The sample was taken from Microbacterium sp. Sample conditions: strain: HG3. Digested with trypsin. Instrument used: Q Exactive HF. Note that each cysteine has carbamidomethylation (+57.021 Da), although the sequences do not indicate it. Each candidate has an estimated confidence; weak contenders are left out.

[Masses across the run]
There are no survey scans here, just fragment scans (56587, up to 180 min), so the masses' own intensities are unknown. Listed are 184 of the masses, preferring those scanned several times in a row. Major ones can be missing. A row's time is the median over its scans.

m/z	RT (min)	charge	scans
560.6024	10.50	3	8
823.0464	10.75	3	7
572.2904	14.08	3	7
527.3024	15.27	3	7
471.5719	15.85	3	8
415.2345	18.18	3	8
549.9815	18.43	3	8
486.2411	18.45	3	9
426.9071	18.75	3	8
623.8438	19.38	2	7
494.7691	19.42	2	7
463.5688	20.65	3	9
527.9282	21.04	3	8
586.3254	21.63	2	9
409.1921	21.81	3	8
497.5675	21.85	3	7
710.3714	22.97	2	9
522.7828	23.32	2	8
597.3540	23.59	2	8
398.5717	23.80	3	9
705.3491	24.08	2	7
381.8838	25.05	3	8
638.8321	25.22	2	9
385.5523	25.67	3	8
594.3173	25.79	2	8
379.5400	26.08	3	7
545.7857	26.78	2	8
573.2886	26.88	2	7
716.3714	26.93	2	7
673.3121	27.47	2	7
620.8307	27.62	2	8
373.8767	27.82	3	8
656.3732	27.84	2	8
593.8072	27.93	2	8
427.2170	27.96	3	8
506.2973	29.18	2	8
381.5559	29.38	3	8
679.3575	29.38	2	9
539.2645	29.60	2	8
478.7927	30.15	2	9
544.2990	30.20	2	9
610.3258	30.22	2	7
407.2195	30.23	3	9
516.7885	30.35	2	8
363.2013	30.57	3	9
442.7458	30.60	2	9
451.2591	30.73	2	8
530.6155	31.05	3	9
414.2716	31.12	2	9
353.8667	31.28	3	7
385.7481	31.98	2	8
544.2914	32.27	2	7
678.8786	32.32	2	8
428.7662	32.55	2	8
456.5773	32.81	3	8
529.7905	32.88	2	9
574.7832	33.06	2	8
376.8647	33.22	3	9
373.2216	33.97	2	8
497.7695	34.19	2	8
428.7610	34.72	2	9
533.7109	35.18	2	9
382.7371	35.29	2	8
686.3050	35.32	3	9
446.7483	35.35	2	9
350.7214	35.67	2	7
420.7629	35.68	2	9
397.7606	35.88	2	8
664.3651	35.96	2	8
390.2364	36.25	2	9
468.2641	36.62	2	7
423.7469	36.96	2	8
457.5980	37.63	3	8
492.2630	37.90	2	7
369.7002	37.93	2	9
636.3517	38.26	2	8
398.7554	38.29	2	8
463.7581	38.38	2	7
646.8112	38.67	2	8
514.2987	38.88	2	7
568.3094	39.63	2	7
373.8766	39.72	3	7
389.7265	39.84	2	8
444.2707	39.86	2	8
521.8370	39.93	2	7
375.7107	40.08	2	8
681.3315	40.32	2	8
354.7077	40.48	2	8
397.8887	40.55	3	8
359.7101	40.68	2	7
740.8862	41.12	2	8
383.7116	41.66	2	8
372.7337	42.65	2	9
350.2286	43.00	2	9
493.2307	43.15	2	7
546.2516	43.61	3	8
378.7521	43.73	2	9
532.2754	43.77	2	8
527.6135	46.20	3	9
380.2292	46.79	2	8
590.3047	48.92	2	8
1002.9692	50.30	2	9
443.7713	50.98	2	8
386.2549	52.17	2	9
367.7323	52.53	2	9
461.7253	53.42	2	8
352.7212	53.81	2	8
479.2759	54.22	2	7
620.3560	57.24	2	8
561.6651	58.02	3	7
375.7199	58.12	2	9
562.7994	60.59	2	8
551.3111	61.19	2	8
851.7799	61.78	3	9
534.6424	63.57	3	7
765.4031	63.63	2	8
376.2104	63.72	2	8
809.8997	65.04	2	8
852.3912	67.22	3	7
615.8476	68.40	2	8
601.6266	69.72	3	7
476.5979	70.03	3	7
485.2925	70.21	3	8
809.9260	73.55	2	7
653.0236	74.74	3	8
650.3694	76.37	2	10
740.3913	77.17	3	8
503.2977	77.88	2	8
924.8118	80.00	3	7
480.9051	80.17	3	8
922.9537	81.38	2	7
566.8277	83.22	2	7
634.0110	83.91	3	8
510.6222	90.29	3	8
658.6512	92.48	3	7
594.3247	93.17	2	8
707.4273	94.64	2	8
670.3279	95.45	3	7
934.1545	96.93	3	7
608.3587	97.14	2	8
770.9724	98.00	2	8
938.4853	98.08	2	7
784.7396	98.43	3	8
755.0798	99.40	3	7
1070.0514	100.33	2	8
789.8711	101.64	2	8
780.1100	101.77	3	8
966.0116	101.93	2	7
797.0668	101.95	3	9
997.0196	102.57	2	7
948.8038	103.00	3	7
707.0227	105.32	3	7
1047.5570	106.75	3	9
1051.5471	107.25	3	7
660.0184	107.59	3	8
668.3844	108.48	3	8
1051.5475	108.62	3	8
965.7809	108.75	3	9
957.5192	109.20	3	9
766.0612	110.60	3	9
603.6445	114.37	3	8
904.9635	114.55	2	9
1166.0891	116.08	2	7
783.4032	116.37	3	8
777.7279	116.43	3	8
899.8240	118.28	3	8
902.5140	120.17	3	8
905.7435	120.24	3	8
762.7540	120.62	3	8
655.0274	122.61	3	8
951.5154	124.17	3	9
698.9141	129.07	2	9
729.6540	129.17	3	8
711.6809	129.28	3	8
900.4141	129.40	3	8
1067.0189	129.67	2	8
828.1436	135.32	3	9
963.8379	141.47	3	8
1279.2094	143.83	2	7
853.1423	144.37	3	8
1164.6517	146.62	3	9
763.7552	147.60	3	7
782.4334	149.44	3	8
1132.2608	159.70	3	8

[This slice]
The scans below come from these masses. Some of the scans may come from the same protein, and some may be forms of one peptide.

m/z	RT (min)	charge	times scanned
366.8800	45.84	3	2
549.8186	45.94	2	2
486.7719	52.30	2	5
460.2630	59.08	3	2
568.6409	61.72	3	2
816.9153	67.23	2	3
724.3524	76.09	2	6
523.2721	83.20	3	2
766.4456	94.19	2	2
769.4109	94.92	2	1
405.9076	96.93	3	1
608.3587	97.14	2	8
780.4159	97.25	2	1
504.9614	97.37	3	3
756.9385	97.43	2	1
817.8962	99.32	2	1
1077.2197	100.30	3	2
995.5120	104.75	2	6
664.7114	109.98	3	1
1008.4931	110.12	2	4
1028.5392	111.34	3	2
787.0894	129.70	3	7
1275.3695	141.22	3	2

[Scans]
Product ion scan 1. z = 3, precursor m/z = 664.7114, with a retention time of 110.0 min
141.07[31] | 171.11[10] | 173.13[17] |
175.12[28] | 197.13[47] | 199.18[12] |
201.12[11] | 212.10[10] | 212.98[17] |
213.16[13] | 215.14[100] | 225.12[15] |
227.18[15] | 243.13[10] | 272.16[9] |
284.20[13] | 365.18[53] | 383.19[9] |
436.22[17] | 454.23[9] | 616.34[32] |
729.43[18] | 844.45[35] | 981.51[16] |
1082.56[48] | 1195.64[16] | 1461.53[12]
Proposed peptide: ELGTAVLLITHDLGLAAER
Confidence: 0.90
Alternatives: n/a
Protein: ABC transporter ATP-binding protein (PWF71_04035, A0AAJ5VCQ4, Microbacterium maritypicum)
Fragment annotation:
int LG	171.11
y1	175.12
int LL-CO	199.18
int VL	213.16
a2	215.14
b2-H2O	225.12
int LL	227.18
b2	243.13
a3	272.16
int AVL	284.20
b4-H2O	383.19
b5-H2O	454.23
y6	616.34
y7	729.43
y8	844.45
y9	981.51
y10	1082.56
y11	1195.64

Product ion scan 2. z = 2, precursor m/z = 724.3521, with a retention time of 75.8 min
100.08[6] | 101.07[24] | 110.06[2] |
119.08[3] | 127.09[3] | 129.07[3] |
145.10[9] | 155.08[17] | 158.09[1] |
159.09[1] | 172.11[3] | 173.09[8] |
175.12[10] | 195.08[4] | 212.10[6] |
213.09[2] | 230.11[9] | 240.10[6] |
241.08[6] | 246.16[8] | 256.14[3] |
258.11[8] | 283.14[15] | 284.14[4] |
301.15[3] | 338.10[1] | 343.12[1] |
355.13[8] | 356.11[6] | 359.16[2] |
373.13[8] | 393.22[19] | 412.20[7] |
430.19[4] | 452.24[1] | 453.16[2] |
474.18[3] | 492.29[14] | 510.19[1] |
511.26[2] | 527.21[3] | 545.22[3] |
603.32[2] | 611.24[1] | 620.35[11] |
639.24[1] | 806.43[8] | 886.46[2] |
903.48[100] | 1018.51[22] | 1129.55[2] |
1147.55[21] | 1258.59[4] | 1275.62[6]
Proposed peptide: ATQEDPWQVFAR
Confidence: 0.99
Alternatives: n/a
Protein: 30S ribosomal protein S1 (rpsA, A0ACD4B9M4, Microbacterium maritypicum)
Fragment annotation:
imm(Q)	101.07
a2	145.10
b2-H2O	155.08
y1-NH3	158.09
imm(W)	159.09
b2	173.09
y1	175.12
int TQ-H2O	212.10
int DP	213.09
int TQ	230.11
int QE-H2O	240.10
y2	246.16
int PW-CO	256.14
int QE	258.11
b3-H2O	283.14
int PW	284.14
b3	301.15
int QED-H2O	355.13
int TQE	359.16
int QED	373.13
y3	393.22
int PWQ	412.20
b4	430.19
y7 2+	452.24
int TQED	474.18
y4	492.29
int PWQV	511.26
b5-H2O	527.21
b5	545.22
y5-NH3	603.32
y5	620.35
y6	806.43
y7-NH3	886.46
y7	903.48
y8	1018.51
y9-H2O	1129.55
y9	1147.55
y10-NH3	1258.59
y10	1275.62

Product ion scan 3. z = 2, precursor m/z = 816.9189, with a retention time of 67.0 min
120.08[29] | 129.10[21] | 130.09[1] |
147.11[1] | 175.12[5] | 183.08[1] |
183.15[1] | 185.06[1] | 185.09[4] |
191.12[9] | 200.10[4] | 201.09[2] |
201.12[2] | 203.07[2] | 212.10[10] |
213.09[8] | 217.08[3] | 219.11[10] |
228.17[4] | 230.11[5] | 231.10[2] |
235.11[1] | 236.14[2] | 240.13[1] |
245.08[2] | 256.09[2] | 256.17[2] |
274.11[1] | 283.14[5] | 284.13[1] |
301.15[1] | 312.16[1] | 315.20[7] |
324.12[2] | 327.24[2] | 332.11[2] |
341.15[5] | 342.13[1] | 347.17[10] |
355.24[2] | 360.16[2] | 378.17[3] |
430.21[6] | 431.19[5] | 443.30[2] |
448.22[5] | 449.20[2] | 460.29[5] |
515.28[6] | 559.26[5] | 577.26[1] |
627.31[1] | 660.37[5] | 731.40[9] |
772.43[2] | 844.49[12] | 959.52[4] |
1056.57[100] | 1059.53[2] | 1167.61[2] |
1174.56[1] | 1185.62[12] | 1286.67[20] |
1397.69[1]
Proposed peptide: FAQTEPDLAAELATR
Confidence: 0.99
Alternatives: n/a
Fragment annotation:
imm(F)	120.08
y1	175.12
int AE-H2O	183.08
int PD-CO	185.09
a2	191.12
int AQ	200.10
int AE	201.09
int QT-H2O	212.10
int PD	213.09
b2	219.11
int QT	230.11
int TE	231.10
int LAA	256.17
int AQT-H2O	283.14
int AQT	301.15
b3	347.17
b4-H2O	430.21
b4-NH3	431.19
b4	448.22
y4	460.29
b5-H2O	559.26
b5	577.26
y6	660.37
y7	731.40
y8	844.49
y9	959.52
y10	1056.57
y11-H2O	1167.61
y11	1185.62
y12	1286.67
y13-NH3	1397.69

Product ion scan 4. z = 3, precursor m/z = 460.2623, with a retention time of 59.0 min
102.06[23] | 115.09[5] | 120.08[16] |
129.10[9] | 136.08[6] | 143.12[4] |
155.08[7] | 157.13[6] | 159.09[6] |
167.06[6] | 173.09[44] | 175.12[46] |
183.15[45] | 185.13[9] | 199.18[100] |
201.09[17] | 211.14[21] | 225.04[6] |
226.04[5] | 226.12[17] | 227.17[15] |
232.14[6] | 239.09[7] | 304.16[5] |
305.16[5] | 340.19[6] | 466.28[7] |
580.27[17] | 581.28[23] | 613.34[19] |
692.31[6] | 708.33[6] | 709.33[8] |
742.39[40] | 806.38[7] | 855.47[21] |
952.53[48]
Proposed peptide: LIAEPLEFYKR
Confidence: 0.99
Alternatives: n/a
Protein: ABC transporter ATP-binding protein (PWF71_04035, A0AAJ5VCQ4, Microbacterium maritypicum)
Fragment annotation:
imm(E)	102.06
imm(F)	120.08
imm(Y)	136.08
int IA-CO	157.13
int AE-CO	173.09
y1	175.12
int PL-CO	183.15
int IA	185.13
a2	199.18
int AE	201.09
int PL	211.14
b2	227.17
int EPL	340.19
y3	466.28
y4	613.34
y5	742.39
y6	855.47
y7	952.53

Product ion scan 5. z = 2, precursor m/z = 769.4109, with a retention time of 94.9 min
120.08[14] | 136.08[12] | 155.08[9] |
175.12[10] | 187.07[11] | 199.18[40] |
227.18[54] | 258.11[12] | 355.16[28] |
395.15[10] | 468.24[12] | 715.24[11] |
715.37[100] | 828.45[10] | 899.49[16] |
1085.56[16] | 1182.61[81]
Proposed peptide: ILEPGEALPAWWR
Confidence: 0.99
Alternatives: n/a
Fragment annotation:
int PG	155.08
y1	175.12
int GE	187.07
a2	199.18
b2	227.18
int GEA	258.11
int PGEA	355.16
int PGEAL	468.24
y5	715.37
y6	828.45
y7	899.49
y9	1085.56
y10	1182.61

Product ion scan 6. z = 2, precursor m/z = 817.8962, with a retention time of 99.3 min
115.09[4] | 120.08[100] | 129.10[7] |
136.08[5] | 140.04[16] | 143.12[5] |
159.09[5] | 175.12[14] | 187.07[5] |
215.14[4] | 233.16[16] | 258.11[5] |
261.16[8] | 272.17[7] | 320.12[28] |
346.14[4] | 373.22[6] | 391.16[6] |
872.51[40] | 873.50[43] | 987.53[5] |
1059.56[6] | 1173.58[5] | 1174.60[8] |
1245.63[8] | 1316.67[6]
Proposed peptide: DGFAADADPFAALTPR
Confidence: 0.99
Alternatives: n/a
Fragment annotation:
imm(F)	120.08
y1	175.12
int AD	187.07
int LT	215.14
int AAD	258.11
y2	272.17
b3	320.12
y3	373.22
b4	391.16
y8	872.51
y9	987.53
y11	1173.58

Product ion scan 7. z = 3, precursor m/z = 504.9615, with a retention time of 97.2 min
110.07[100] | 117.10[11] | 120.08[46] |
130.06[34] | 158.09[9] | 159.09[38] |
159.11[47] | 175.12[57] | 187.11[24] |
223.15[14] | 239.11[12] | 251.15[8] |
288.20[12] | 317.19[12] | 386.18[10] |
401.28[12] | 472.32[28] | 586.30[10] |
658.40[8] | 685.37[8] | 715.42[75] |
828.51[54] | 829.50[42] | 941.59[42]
Proposed peptide: VSFTHLIGWALIR
Confidence: 0.99
Alternatives: n/a
Fragment annotation:
imm(H)	110.07
imm(F)	120.08
y1-NH3	158.09
imm(W)	159.09
a2	159.11
y1	175.12
b2	187.11
int HL-CO	223.15
int TH	239.11
int HL	251.15
y2	288.20
int FTH	386.18
y3	401.28
y4	472.32
y5	658.40
b6	685.37
y6	715.42
y7	828.51
y8	941.59

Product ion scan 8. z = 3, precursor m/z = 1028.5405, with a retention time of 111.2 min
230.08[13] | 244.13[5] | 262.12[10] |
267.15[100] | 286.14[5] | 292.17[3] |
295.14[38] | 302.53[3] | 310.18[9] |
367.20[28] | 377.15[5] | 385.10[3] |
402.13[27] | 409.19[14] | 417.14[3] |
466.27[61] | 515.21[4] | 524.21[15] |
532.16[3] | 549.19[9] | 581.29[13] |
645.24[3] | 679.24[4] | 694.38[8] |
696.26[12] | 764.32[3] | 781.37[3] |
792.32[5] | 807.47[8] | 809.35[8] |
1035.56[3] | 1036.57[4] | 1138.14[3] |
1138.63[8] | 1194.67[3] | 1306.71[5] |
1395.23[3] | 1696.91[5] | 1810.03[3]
Proposed peptide: FFNDGDIIEGTIVKIDRDEVLLDVGYK
Confidence: 0.99
Alternatives: n/a
Protein: 30S ribosomal protein S1 (rpsA, A0ACD4B9M4, Microbacterium maritypicum)
Fragment annotation:
int ND	230.08
int FN	262.12
a2	267.15
int GDI	286.14
y2-H2O	292.17
b2	295.14
y2	310.18
y3	367.20
int FND	377.15
int NDGD	402.13
b3	409.19
y4	466.27
b4	524.21
y5	581.29
b6-NH3	679.24
y6	694.38
b6	696.26
b7-NH3	792.32
y7	807.47
b7	809.35
y9	1035.56
y9 13C	1036.57
y20 2+	1138.14
y21 2+	1194.67
y11	1306.71
y25 2+	1395.23

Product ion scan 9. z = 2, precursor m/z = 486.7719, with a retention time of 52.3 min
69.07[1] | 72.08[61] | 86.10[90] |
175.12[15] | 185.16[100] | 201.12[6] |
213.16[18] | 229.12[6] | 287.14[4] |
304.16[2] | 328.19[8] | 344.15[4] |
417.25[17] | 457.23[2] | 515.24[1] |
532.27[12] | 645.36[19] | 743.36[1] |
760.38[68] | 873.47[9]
Proposed peptide: VIDIDLER
Confidence: 0.99
Alternatives: n/a
Protein: 30S ribosomal protein S1 (rpsA, A0ACD4B9M4, Microbacterium maritypicum)
Fragment annotation:
imm(V)	72.08
imm(L/I)	86.10
y1	175.12
a2	185.16
int ID-CO	201.12
b2	213.16
int ID	229.12
y2-NH3	287.14
y2	304.16
b3	328.19
int DID	344.15
y3	417.25
int IDID	457.23
y4-NH3	515.24
y4	532.27
y5	645.36
y6-NH3	743.36
y6	760.38
y7	873.47

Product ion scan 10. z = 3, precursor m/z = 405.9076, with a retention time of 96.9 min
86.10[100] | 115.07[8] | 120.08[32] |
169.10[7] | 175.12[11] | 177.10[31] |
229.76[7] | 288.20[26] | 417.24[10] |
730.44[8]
Proposed peptide: GFLPASLIELR
Confidence: 0.90
Alternatives: n/a
Protein: 30S ribosomal protein S1 (rpsA, A0ACD4B9M4, Microbacterium maritypicum)
Fragment annotation:
imm(L/I)	86.10
imm(F)	120.08
int PA	169.10
y1	175.12
a2	177.10
y2	288.20
y3	417.24
y6	730.44

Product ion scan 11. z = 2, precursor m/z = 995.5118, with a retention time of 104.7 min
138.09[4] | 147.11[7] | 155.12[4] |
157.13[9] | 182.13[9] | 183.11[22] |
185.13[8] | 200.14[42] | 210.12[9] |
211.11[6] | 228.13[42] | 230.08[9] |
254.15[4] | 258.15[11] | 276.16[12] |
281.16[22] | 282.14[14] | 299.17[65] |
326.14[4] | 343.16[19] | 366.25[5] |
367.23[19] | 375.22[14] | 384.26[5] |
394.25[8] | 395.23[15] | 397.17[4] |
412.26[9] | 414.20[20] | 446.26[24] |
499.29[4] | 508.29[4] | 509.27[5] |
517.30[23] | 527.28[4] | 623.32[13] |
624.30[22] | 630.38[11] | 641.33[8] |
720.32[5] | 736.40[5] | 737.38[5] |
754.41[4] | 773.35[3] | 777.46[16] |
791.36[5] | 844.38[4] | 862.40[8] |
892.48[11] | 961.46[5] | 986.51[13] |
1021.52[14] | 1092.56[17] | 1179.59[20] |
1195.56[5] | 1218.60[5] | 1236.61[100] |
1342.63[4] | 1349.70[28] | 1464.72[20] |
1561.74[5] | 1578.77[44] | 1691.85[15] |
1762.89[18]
Proposed peptide: QVAINDIGSAEDFLAAVEK
Confidence: 0.99
Alternatives: n/a
Protein: 30S ribosomal protein S1 (rpsA, A0ACD4B9M4, Microbacterium maritypicum)
Fragment annotation:
y1	147.11
int AI-CO	157.13
int AI	185.13
a2	200.14
b2-H2O	210.12
b2-NH3	211.11
b2	228.13
int ND	230.08
y2-H2O	258.15
y2	276.16
b3-H2O	281.16
b3-NH3	282.14
b3	299.17
int IND	343.16
y3	375.22
a4	384.26
b4-H2O	394.25
b4-NH3	395.23
b4	412.26
int AIND	414.20
y4	446.26
y5-H2O	499.29
b5-H2O	508.29
b5-NH3	509.27
y5	517.30
b6-H2O	623.32
b6-NH3	624.30
y6	630.38
b6	641.33
b7-H2O	736.40
b7-NH3	737.38
b7	754.41
y7	777.46
y8	892.48
parent-H2O 2+	986.51
y9	1021.52
y10	1092.56
y11	1179.59
b12-H2O	1195.56
y12-H2O	1218.60
y12	1236.61
b13-H2O	1342.63
y13	1349.70
y14	1464.72
y15-NH3	1561.74
y15	1578.77
y16	1691.85
y17	1762.89

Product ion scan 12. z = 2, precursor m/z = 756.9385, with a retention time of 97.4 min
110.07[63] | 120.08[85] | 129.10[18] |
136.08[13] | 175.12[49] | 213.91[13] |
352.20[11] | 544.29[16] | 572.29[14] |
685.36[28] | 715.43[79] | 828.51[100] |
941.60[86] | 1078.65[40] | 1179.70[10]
Same neutral mass as scan 7, in a different charge state and at about the same time. The peaks in common include scan 7's b6, y1, y6, y7 and y8.
Proposed peptide: VSFTHLIGWALIR
Confidence: 0.99
Alternatives: n/a
Fragment annotation:
imm(H)	110.07
imm(F)	120.08
y1	175.12
int THL	352.20
a5	544.29
b5	572.29
b6	685.36
y6	715.43
y7	828.51
y8	941.60
y9	1078.65
y10	1179.70

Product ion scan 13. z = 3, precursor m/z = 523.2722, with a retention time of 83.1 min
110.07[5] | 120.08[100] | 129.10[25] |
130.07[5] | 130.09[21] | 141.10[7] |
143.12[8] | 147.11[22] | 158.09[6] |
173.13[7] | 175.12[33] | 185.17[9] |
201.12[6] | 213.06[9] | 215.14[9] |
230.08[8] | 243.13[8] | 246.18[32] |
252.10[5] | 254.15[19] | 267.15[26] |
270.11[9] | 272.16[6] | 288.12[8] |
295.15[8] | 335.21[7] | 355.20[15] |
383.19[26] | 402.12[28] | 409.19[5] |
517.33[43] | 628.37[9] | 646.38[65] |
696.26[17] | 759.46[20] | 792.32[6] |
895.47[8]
Compared with scan 8, the neutral mass is about 1515.80 Da lighter. Shared peaks include scan 8's b2, b3 and b6.
Proposed peptide: FFNDGDIIEGTIVK
Confidence: 0.99
Alternatives: n/a
Protein: 30S ribosomal protein S1 (rpsA, A0ACD4B9M4, Microbacterium maritypicum)
Fragment annotation:
imm(F)	120.08
y1-H2O	129.10
y1-NH3	130.09
y1	147.11
int TI	215.14
int ND	230.08
int IE	243.13
y2	246.18
int GTI-H2O	254.15
a2	267.15
int EGT-H2O	270.11
int GTI	272.16
int EGT	288.12
b2	295.15
int NDGD	402.12
b3	409.19
y5	517.33
y6-H2O	628.37
y6	646.38
b6	696.26
y7	759.46
b7-NH3	792.32

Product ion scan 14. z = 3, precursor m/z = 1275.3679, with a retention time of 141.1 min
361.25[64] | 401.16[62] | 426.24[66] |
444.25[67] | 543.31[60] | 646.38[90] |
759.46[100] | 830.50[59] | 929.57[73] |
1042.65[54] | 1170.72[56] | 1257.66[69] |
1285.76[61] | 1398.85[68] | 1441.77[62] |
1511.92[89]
Proposed peptide: TLASAVVDSKGEVLAEAGEDVGDVLIDKLVALGVETIK
Confidence: 0.90
Alternatives: n/a
Fragment annotation:
y3	361.25
int GEDV	401.16
b5-H2O	426.24
b5	444.25
b6	543.31
y6	646.38
y7	759.46
y8	830.50
y9	929.57
y10	1042.65
y11	1170.72
b13	1257.66
y12	1285.76
y13	1398.85
b15	1441.77
y14	1511.92

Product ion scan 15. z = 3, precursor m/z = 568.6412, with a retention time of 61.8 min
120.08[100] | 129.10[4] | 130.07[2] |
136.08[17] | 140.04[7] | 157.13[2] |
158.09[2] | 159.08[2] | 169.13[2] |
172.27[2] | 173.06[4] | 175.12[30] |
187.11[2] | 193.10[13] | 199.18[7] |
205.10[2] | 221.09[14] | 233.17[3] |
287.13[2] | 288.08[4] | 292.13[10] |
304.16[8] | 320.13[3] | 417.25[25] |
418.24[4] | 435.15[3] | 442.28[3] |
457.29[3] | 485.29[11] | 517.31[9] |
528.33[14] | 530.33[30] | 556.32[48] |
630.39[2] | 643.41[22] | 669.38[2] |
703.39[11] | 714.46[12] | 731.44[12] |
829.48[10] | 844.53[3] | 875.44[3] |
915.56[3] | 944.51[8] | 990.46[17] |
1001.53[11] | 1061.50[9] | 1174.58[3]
Proposed peptide: RVASAAFGDDALILER
Confidence: 0.99
Alternatives: n/a
Protein: biotin carboxylase (F6W70_08055, A0AAD3X595, Microbacterium maritypicum)
Fragment annotation:
b2-NH3 2+	120.08
y1-NH3	158.09
int AS	159.08
int GD	173.06
y1	175.12
int FG	205.10
y2-NH3	287.13
int GDD	288.08
y2	304.16
int FGD	320.13
y3	417.25
int FGDD	435.15
a5	457.29
b5	485.29
a6	528.33
y4	530.33
b6	556.32
y5	643.41
b7	703.39
y6	714.46
y7	829.48
b9	875.44
y8	944.51
b10	990.46
y9	1001.53
b11	1061.50
b12	1174.58

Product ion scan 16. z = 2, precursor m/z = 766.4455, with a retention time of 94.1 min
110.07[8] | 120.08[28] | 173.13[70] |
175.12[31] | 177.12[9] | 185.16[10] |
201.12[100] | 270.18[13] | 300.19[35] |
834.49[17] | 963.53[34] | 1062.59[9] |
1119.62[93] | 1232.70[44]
Proposed peptide: TVVLGVETNIAFLR
Confidence: 0.99
Alternatives: n/a
Protein: biotin carboxylase (F6W70_08055, A0AAD3X595, Microbacterium maritypicum)
Fragment annotation:
imm(F)	120.08
a2	173.13
y1	175.12
b2	201.12
int VLG	270.18
b3	300.19
y7	834.49
y8	963.53
y9	1062.59
y10	1119.62
y11	1232.70

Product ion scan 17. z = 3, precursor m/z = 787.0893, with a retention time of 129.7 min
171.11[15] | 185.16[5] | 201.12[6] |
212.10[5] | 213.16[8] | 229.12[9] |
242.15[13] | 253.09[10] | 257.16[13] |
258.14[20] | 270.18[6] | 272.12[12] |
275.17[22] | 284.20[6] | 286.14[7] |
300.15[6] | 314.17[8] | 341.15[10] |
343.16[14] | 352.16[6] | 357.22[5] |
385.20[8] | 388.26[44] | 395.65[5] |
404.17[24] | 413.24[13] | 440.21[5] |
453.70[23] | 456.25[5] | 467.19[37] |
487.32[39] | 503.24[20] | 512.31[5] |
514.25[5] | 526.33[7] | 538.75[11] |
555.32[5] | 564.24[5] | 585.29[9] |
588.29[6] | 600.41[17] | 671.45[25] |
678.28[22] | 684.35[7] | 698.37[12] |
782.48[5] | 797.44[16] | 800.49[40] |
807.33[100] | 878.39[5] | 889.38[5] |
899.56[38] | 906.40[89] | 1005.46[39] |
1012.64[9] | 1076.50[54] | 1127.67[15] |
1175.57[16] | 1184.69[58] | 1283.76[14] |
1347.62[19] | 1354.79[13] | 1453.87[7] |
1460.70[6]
Proposed peptide: HDVDPNEVVAVGDLVEALVLQK
Confidence: 0.99
Alternatives: n/a
Protein: 30S ribosomal protein S1 (rpsA, A0ACD4B9M4, Microbacterium maritypicum)
Fragment annotation:
int VA	171.11
int LV-CO	185.16
int EV-CO	201.12
int PN	212.10
int LV	213.16
int EV	229.12
int LQ	242.15
b2	253.09
y2-H2O	257.16
y2-NH3	258.14
int VVA	270.18
int VGD	272.12
y2	275.17
int ALV	284.20
int GDL	286.14
int VEA	300.15
int EAL	314.17
int PNE	341.15
int NEV	343.16
b3	352.16
y3	388.26
b7-NH3 2+	395.65
b7 2+	404.17
int LVEA	413.24
int PNEV	440.21
b8 2+	453.70
b4	467.19
y4	487.32
b9 2+	503.24
b10 2+	538.75
b5	564.24
b11 2+	588.29
y5	600.41
y6	671.45
b6	678.28
y7-H2O	782.48
y7	800.49
b7	807.33
b8-NH3	889.38
y8	899.56
b8	906.40
b9	1005.46
y9	1012.64
b10	1076.50
y10	1127.67
b11	1175.57
y11	1184.69
y12	1283.76
b13	1347.62
y13	1354.79
y14	1453.87
b14	1460.70

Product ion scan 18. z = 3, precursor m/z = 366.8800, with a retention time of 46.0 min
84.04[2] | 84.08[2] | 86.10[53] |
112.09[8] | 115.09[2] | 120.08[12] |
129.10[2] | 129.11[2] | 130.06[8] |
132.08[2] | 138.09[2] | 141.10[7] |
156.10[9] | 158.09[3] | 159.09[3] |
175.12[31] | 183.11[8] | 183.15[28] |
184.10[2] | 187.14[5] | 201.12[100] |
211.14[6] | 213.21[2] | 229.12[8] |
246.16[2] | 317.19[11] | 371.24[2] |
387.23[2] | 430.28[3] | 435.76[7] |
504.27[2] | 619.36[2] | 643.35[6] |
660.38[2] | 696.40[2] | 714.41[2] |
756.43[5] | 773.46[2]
Proposed peptide: DLPLSELRR
Confidence: 0.98
Alternatives: n/a
Fragment annotation:
imm(E-H2O)	84.04
imm(L/I)	86.10
imm(R-NH3)	112.09
imm(R)	129.11
y1-NH3	158.09
y1	175.12
int LP-CO	183.15
a2	201.12
int LP	211.14
b2	229.12
y6 2+	387.23
y7 2+	435.76
y5-NH3	643.35
y5	660.38
int PLSELR	696.40
y6-NH3	756.43
y6	773.46

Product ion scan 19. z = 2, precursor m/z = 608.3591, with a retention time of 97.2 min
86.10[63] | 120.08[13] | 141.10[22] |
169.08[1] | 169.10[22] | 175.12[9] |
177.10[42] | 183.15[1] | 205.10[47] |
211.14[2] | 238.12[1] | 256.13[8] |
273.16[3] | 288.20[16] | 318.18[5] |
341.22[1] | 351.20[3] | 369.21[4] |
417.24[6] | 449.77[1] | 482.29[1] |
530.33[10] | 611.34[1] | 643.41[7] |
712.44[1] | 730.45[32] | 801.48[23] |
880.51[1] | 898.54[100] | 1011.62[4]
The same neutral mass as scan 10, in a different charge state and at about the same time. Recurring here: that scan's y1, y2, y3 and y6.
Proposed peptide: GFLPASLIELR
Confidence: 0.99
Alternatives: n/a
Protein: 30S ribosomal protein S1 (rpsA, A0ACD4B9M4, Microbacterium maritypicum)
Fragment annotation:
imm(L/I)	86.10
imm(F)	120.08
int PA-CO	141.10
int PA	169.10
y1	175.12
a2	177.10
int LP-CO	183.15
b2	205.10
int LP	211.14
int PAS-H2O	238.12
int PAS	256.13
y2	288.20
b3	318.18
int LPAS	369.21
y3	417.24
y8 2+	449.77
int PASLI	482.29
y4	530.33
int PASLIE	611.34
y5	643.41
y6-H2O	712.44
y6	730.45
y7	801.48
y8	898.54
y9	1011.62

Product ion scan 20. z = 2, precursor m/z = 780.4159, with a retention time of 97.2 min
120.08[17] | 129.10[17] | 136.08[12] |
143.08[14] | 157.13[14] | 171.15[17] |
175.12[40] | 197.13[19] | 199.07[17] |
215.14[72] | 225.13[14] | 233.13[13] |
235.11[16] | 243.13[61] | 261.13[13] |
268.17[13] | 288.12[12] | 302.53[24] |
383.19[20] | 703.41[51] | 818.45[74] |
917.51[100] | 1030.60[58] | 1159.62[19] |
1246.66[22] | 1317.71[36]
Proposed peptide: ELASEIVDGLTSAVR
Confidence: 0.99
Alternatives: n/a
Protein: Hydantoinase/oxoprolinase family protein (PWF71_03555, A0AAJ5VCK6, Microbacterium maritypicum)
Fragment annotation:
y1	175.12
a2	215.14
b2-H2O	225.13
b2	243.13
b4-H2O	383.19
y7	703.41
y8	818.45
y9	917.51
y10	1030.60
y11	1159.62
y12	1246.66
y13	1317.71

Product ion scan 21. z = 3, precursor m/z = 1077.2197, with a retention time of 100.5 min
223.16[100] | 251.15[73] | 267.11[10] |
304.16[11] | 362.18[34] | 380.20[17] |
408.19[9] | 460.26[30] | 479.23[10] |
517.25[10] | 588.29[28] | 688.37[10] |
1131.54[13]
Proposed peptide: HIEHASEVVEVGQEVTVEILEVDLDRER
Confidence: 0.90
Alternatives: n/a
Protein: 30S ribosomal protein S1 (rpsA, A0ACD4B9M4, Microbacterium maritypicum)
Fragment annotation:
a2	223.16
b2	251.15
int EH	267.11
y2	304.16
b3-H2O	362.18
b3	380.20
y3	460.26
b4	517.25
b5	588.29
y5	688.37
b10	1131.54

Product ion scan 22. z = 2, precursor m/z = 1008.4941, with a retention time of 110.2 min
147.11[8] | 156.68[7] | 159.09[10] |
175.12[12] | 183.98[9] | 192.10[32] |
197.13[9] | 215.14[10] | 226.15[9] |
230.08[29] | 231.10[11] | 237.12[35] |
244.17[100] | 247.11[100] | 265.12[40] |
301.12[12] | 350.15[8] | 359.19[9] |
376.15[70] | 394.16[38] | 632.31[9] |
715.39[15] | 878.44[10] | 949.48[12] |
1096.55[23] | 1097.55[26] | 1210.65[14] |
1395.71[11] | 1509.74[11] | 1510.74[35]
Proposed peptide: YTEIDGGAIFAYWVADPK
Confidence: 0.99
Alternatives: n/a
Fragment annotation:
y1	147.11
imm(W)	159.09
y2-H2O	226.15
int TE	231.10
a2	237.12
y2	244.17
b2-H2O	247.11
b2	265.12
int DGGA	301.12
y3	359.19
b3-H2O	376.15
b3	394.16
y7	878.44
y8	949.48
y9	1096.55
y9 13C	1097.55
y14	1509.74

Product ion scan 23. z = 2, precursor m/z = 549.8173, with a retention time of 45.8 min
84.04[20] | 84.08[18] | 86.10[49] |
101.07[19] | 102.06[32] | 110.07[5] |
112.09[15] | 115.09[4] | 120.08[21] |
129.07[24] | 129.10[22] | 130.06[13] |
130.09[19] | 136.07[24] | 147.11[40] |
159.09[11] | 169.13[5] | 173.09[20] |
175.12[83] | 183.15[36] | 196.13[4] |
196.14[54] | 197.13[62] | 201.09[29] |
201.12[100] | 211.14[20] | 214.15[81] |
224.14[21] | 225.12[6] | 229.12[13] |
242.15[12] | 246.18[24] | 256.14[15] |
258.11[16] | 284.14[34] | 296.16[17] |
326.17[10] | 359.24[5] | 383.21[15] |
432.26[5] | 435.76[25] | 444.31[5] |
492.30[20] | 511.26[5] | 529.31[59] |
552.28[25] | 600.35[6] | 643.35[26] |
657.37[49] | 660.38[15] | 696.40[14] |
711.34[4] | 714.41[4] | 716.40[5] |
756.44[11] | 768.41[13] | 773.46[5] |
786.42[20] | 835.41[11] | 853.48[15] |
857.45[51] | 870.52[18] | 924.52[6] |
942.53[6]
The same neutral mass as scan 18, at another charge and at about the same time. Recurring here: scan 18's b2, y1, y5, y6 and y7 2+.
Proposed peptide: DLPLSELRR
Confidence: 0.99
Alternatives: n/a
Fragment annotation:
imm(E-H2O)	84.04
imm(L/I)	86.10
imm(E)	102.06
imm(R-NH3)	112.09
y1	175.12
a2	201.12
b2	229.12
b3	326.17
y7 2+	435.76
y3	444.31
y8 2+	492.30
y5-NH3	643.35
y5	660.38
int PLSELR	696.40
y6-NH3	756.44
b7	768.41
y6	773.46
y7-NH3	853.48
y7	870.52
b8	924.52
Further peaks fit a co-eluting peptide: QIAEGAPWVK [z=2] - y1 147.11, b2 242.15, y2 246.18, y3 432.26, y4 529.31, y5 600.35, y6 657.37, y7 786.42, y8 857.45

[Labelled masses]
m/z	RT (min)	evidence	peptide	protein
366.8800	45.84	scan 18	DLPLSELRR	-
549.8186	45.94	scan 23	DLPLSELRR	-
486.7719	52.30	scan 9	VIDIDLER	rpsA
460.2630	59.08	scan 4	LIAEPLEFYKR	ABC transporter ATP-binding protein (A0AAJ5VCQ4)
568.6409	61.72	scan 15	RVASAAFGDDALILER	biotin carboxylase (A0AAD3X595)
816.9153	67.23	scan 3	FAQTEPDLAAELATR	-
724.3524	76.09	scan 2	ATQEDPWQVFAR	rpsA
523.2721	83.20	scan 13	FFNDGDIIEGTIVK	rpsA
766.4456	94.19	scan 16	TVVLGVETNIAFLR	biotin carboxylase (A0AAD3X595)
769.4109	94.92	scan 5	ILEPGEALPAWWR	-
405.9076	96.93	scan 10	GFLPASLIELR	rpsA
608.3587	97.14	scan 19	GFLPASLIELR	rpsA
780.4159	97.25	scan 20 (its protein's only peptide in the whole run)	ELASEIVDGLTSAVR	Hydantoinase/oxoprolinase family protein (A0AAJ5VCK6) (rests on one peptide)
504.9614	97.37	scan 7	VSFTHLIGWALIR	-
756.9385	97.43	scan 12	VSFTHLIGWALIR	-
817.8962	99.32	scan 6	DGFAADADPFAALTPR	-
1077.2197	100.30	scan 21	HIEHASEVVEVGQEVTVEILEVDLDRER	rpsA
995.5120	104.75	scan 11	QVAINDIGSAEDFLAAVEK	rpsA
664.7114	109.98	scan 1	ELGTAVLLITHDLGLAAER	ABC transporter ATP-binding protein (A0AAJ5VCQ4)
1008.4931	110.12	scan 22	YTEIDGGAIFAYWVADPK	-
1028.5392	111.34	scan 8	FFNDGDIIEGTIVKIDRDEVLLDVGYK	rpsA
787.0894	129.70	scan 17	HDVDPNEVVAVGDLVEALVLQK	rpsA
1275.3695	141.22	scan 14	TLASAVVDSKGEVLAEAGEDVGDVLIDKLVALGVETIK	-

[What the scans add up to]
- Scans 1 and 4: 2 peptides of ABC transporter ATP-binding protein (PWF71_04035, A0AAJ5VCQ4, Microbacterium maritypicum). These scans cover residues 221-239 and 415-425 of its 568 residues.
- Scans 2, 8, 9, 10, 11, 13, 17, 19 and 21: 8 peptides of 30S ribosomal protein S1 (rpsA, A0ACD4B9M4, Microbacterium maritypicum). These scans cover residues 12-30, 34-60, 74-95, 148-158, 246-273, 280-291 and 350-357 of its 484 residues.
- Scans 15 and 16: 2 peptides of biotin carboxylase (F6W70_08055, A0AAD3X595, Microbacterium maritypicum). These scans cover residues 198-213 and 419-432 of its 645 residues.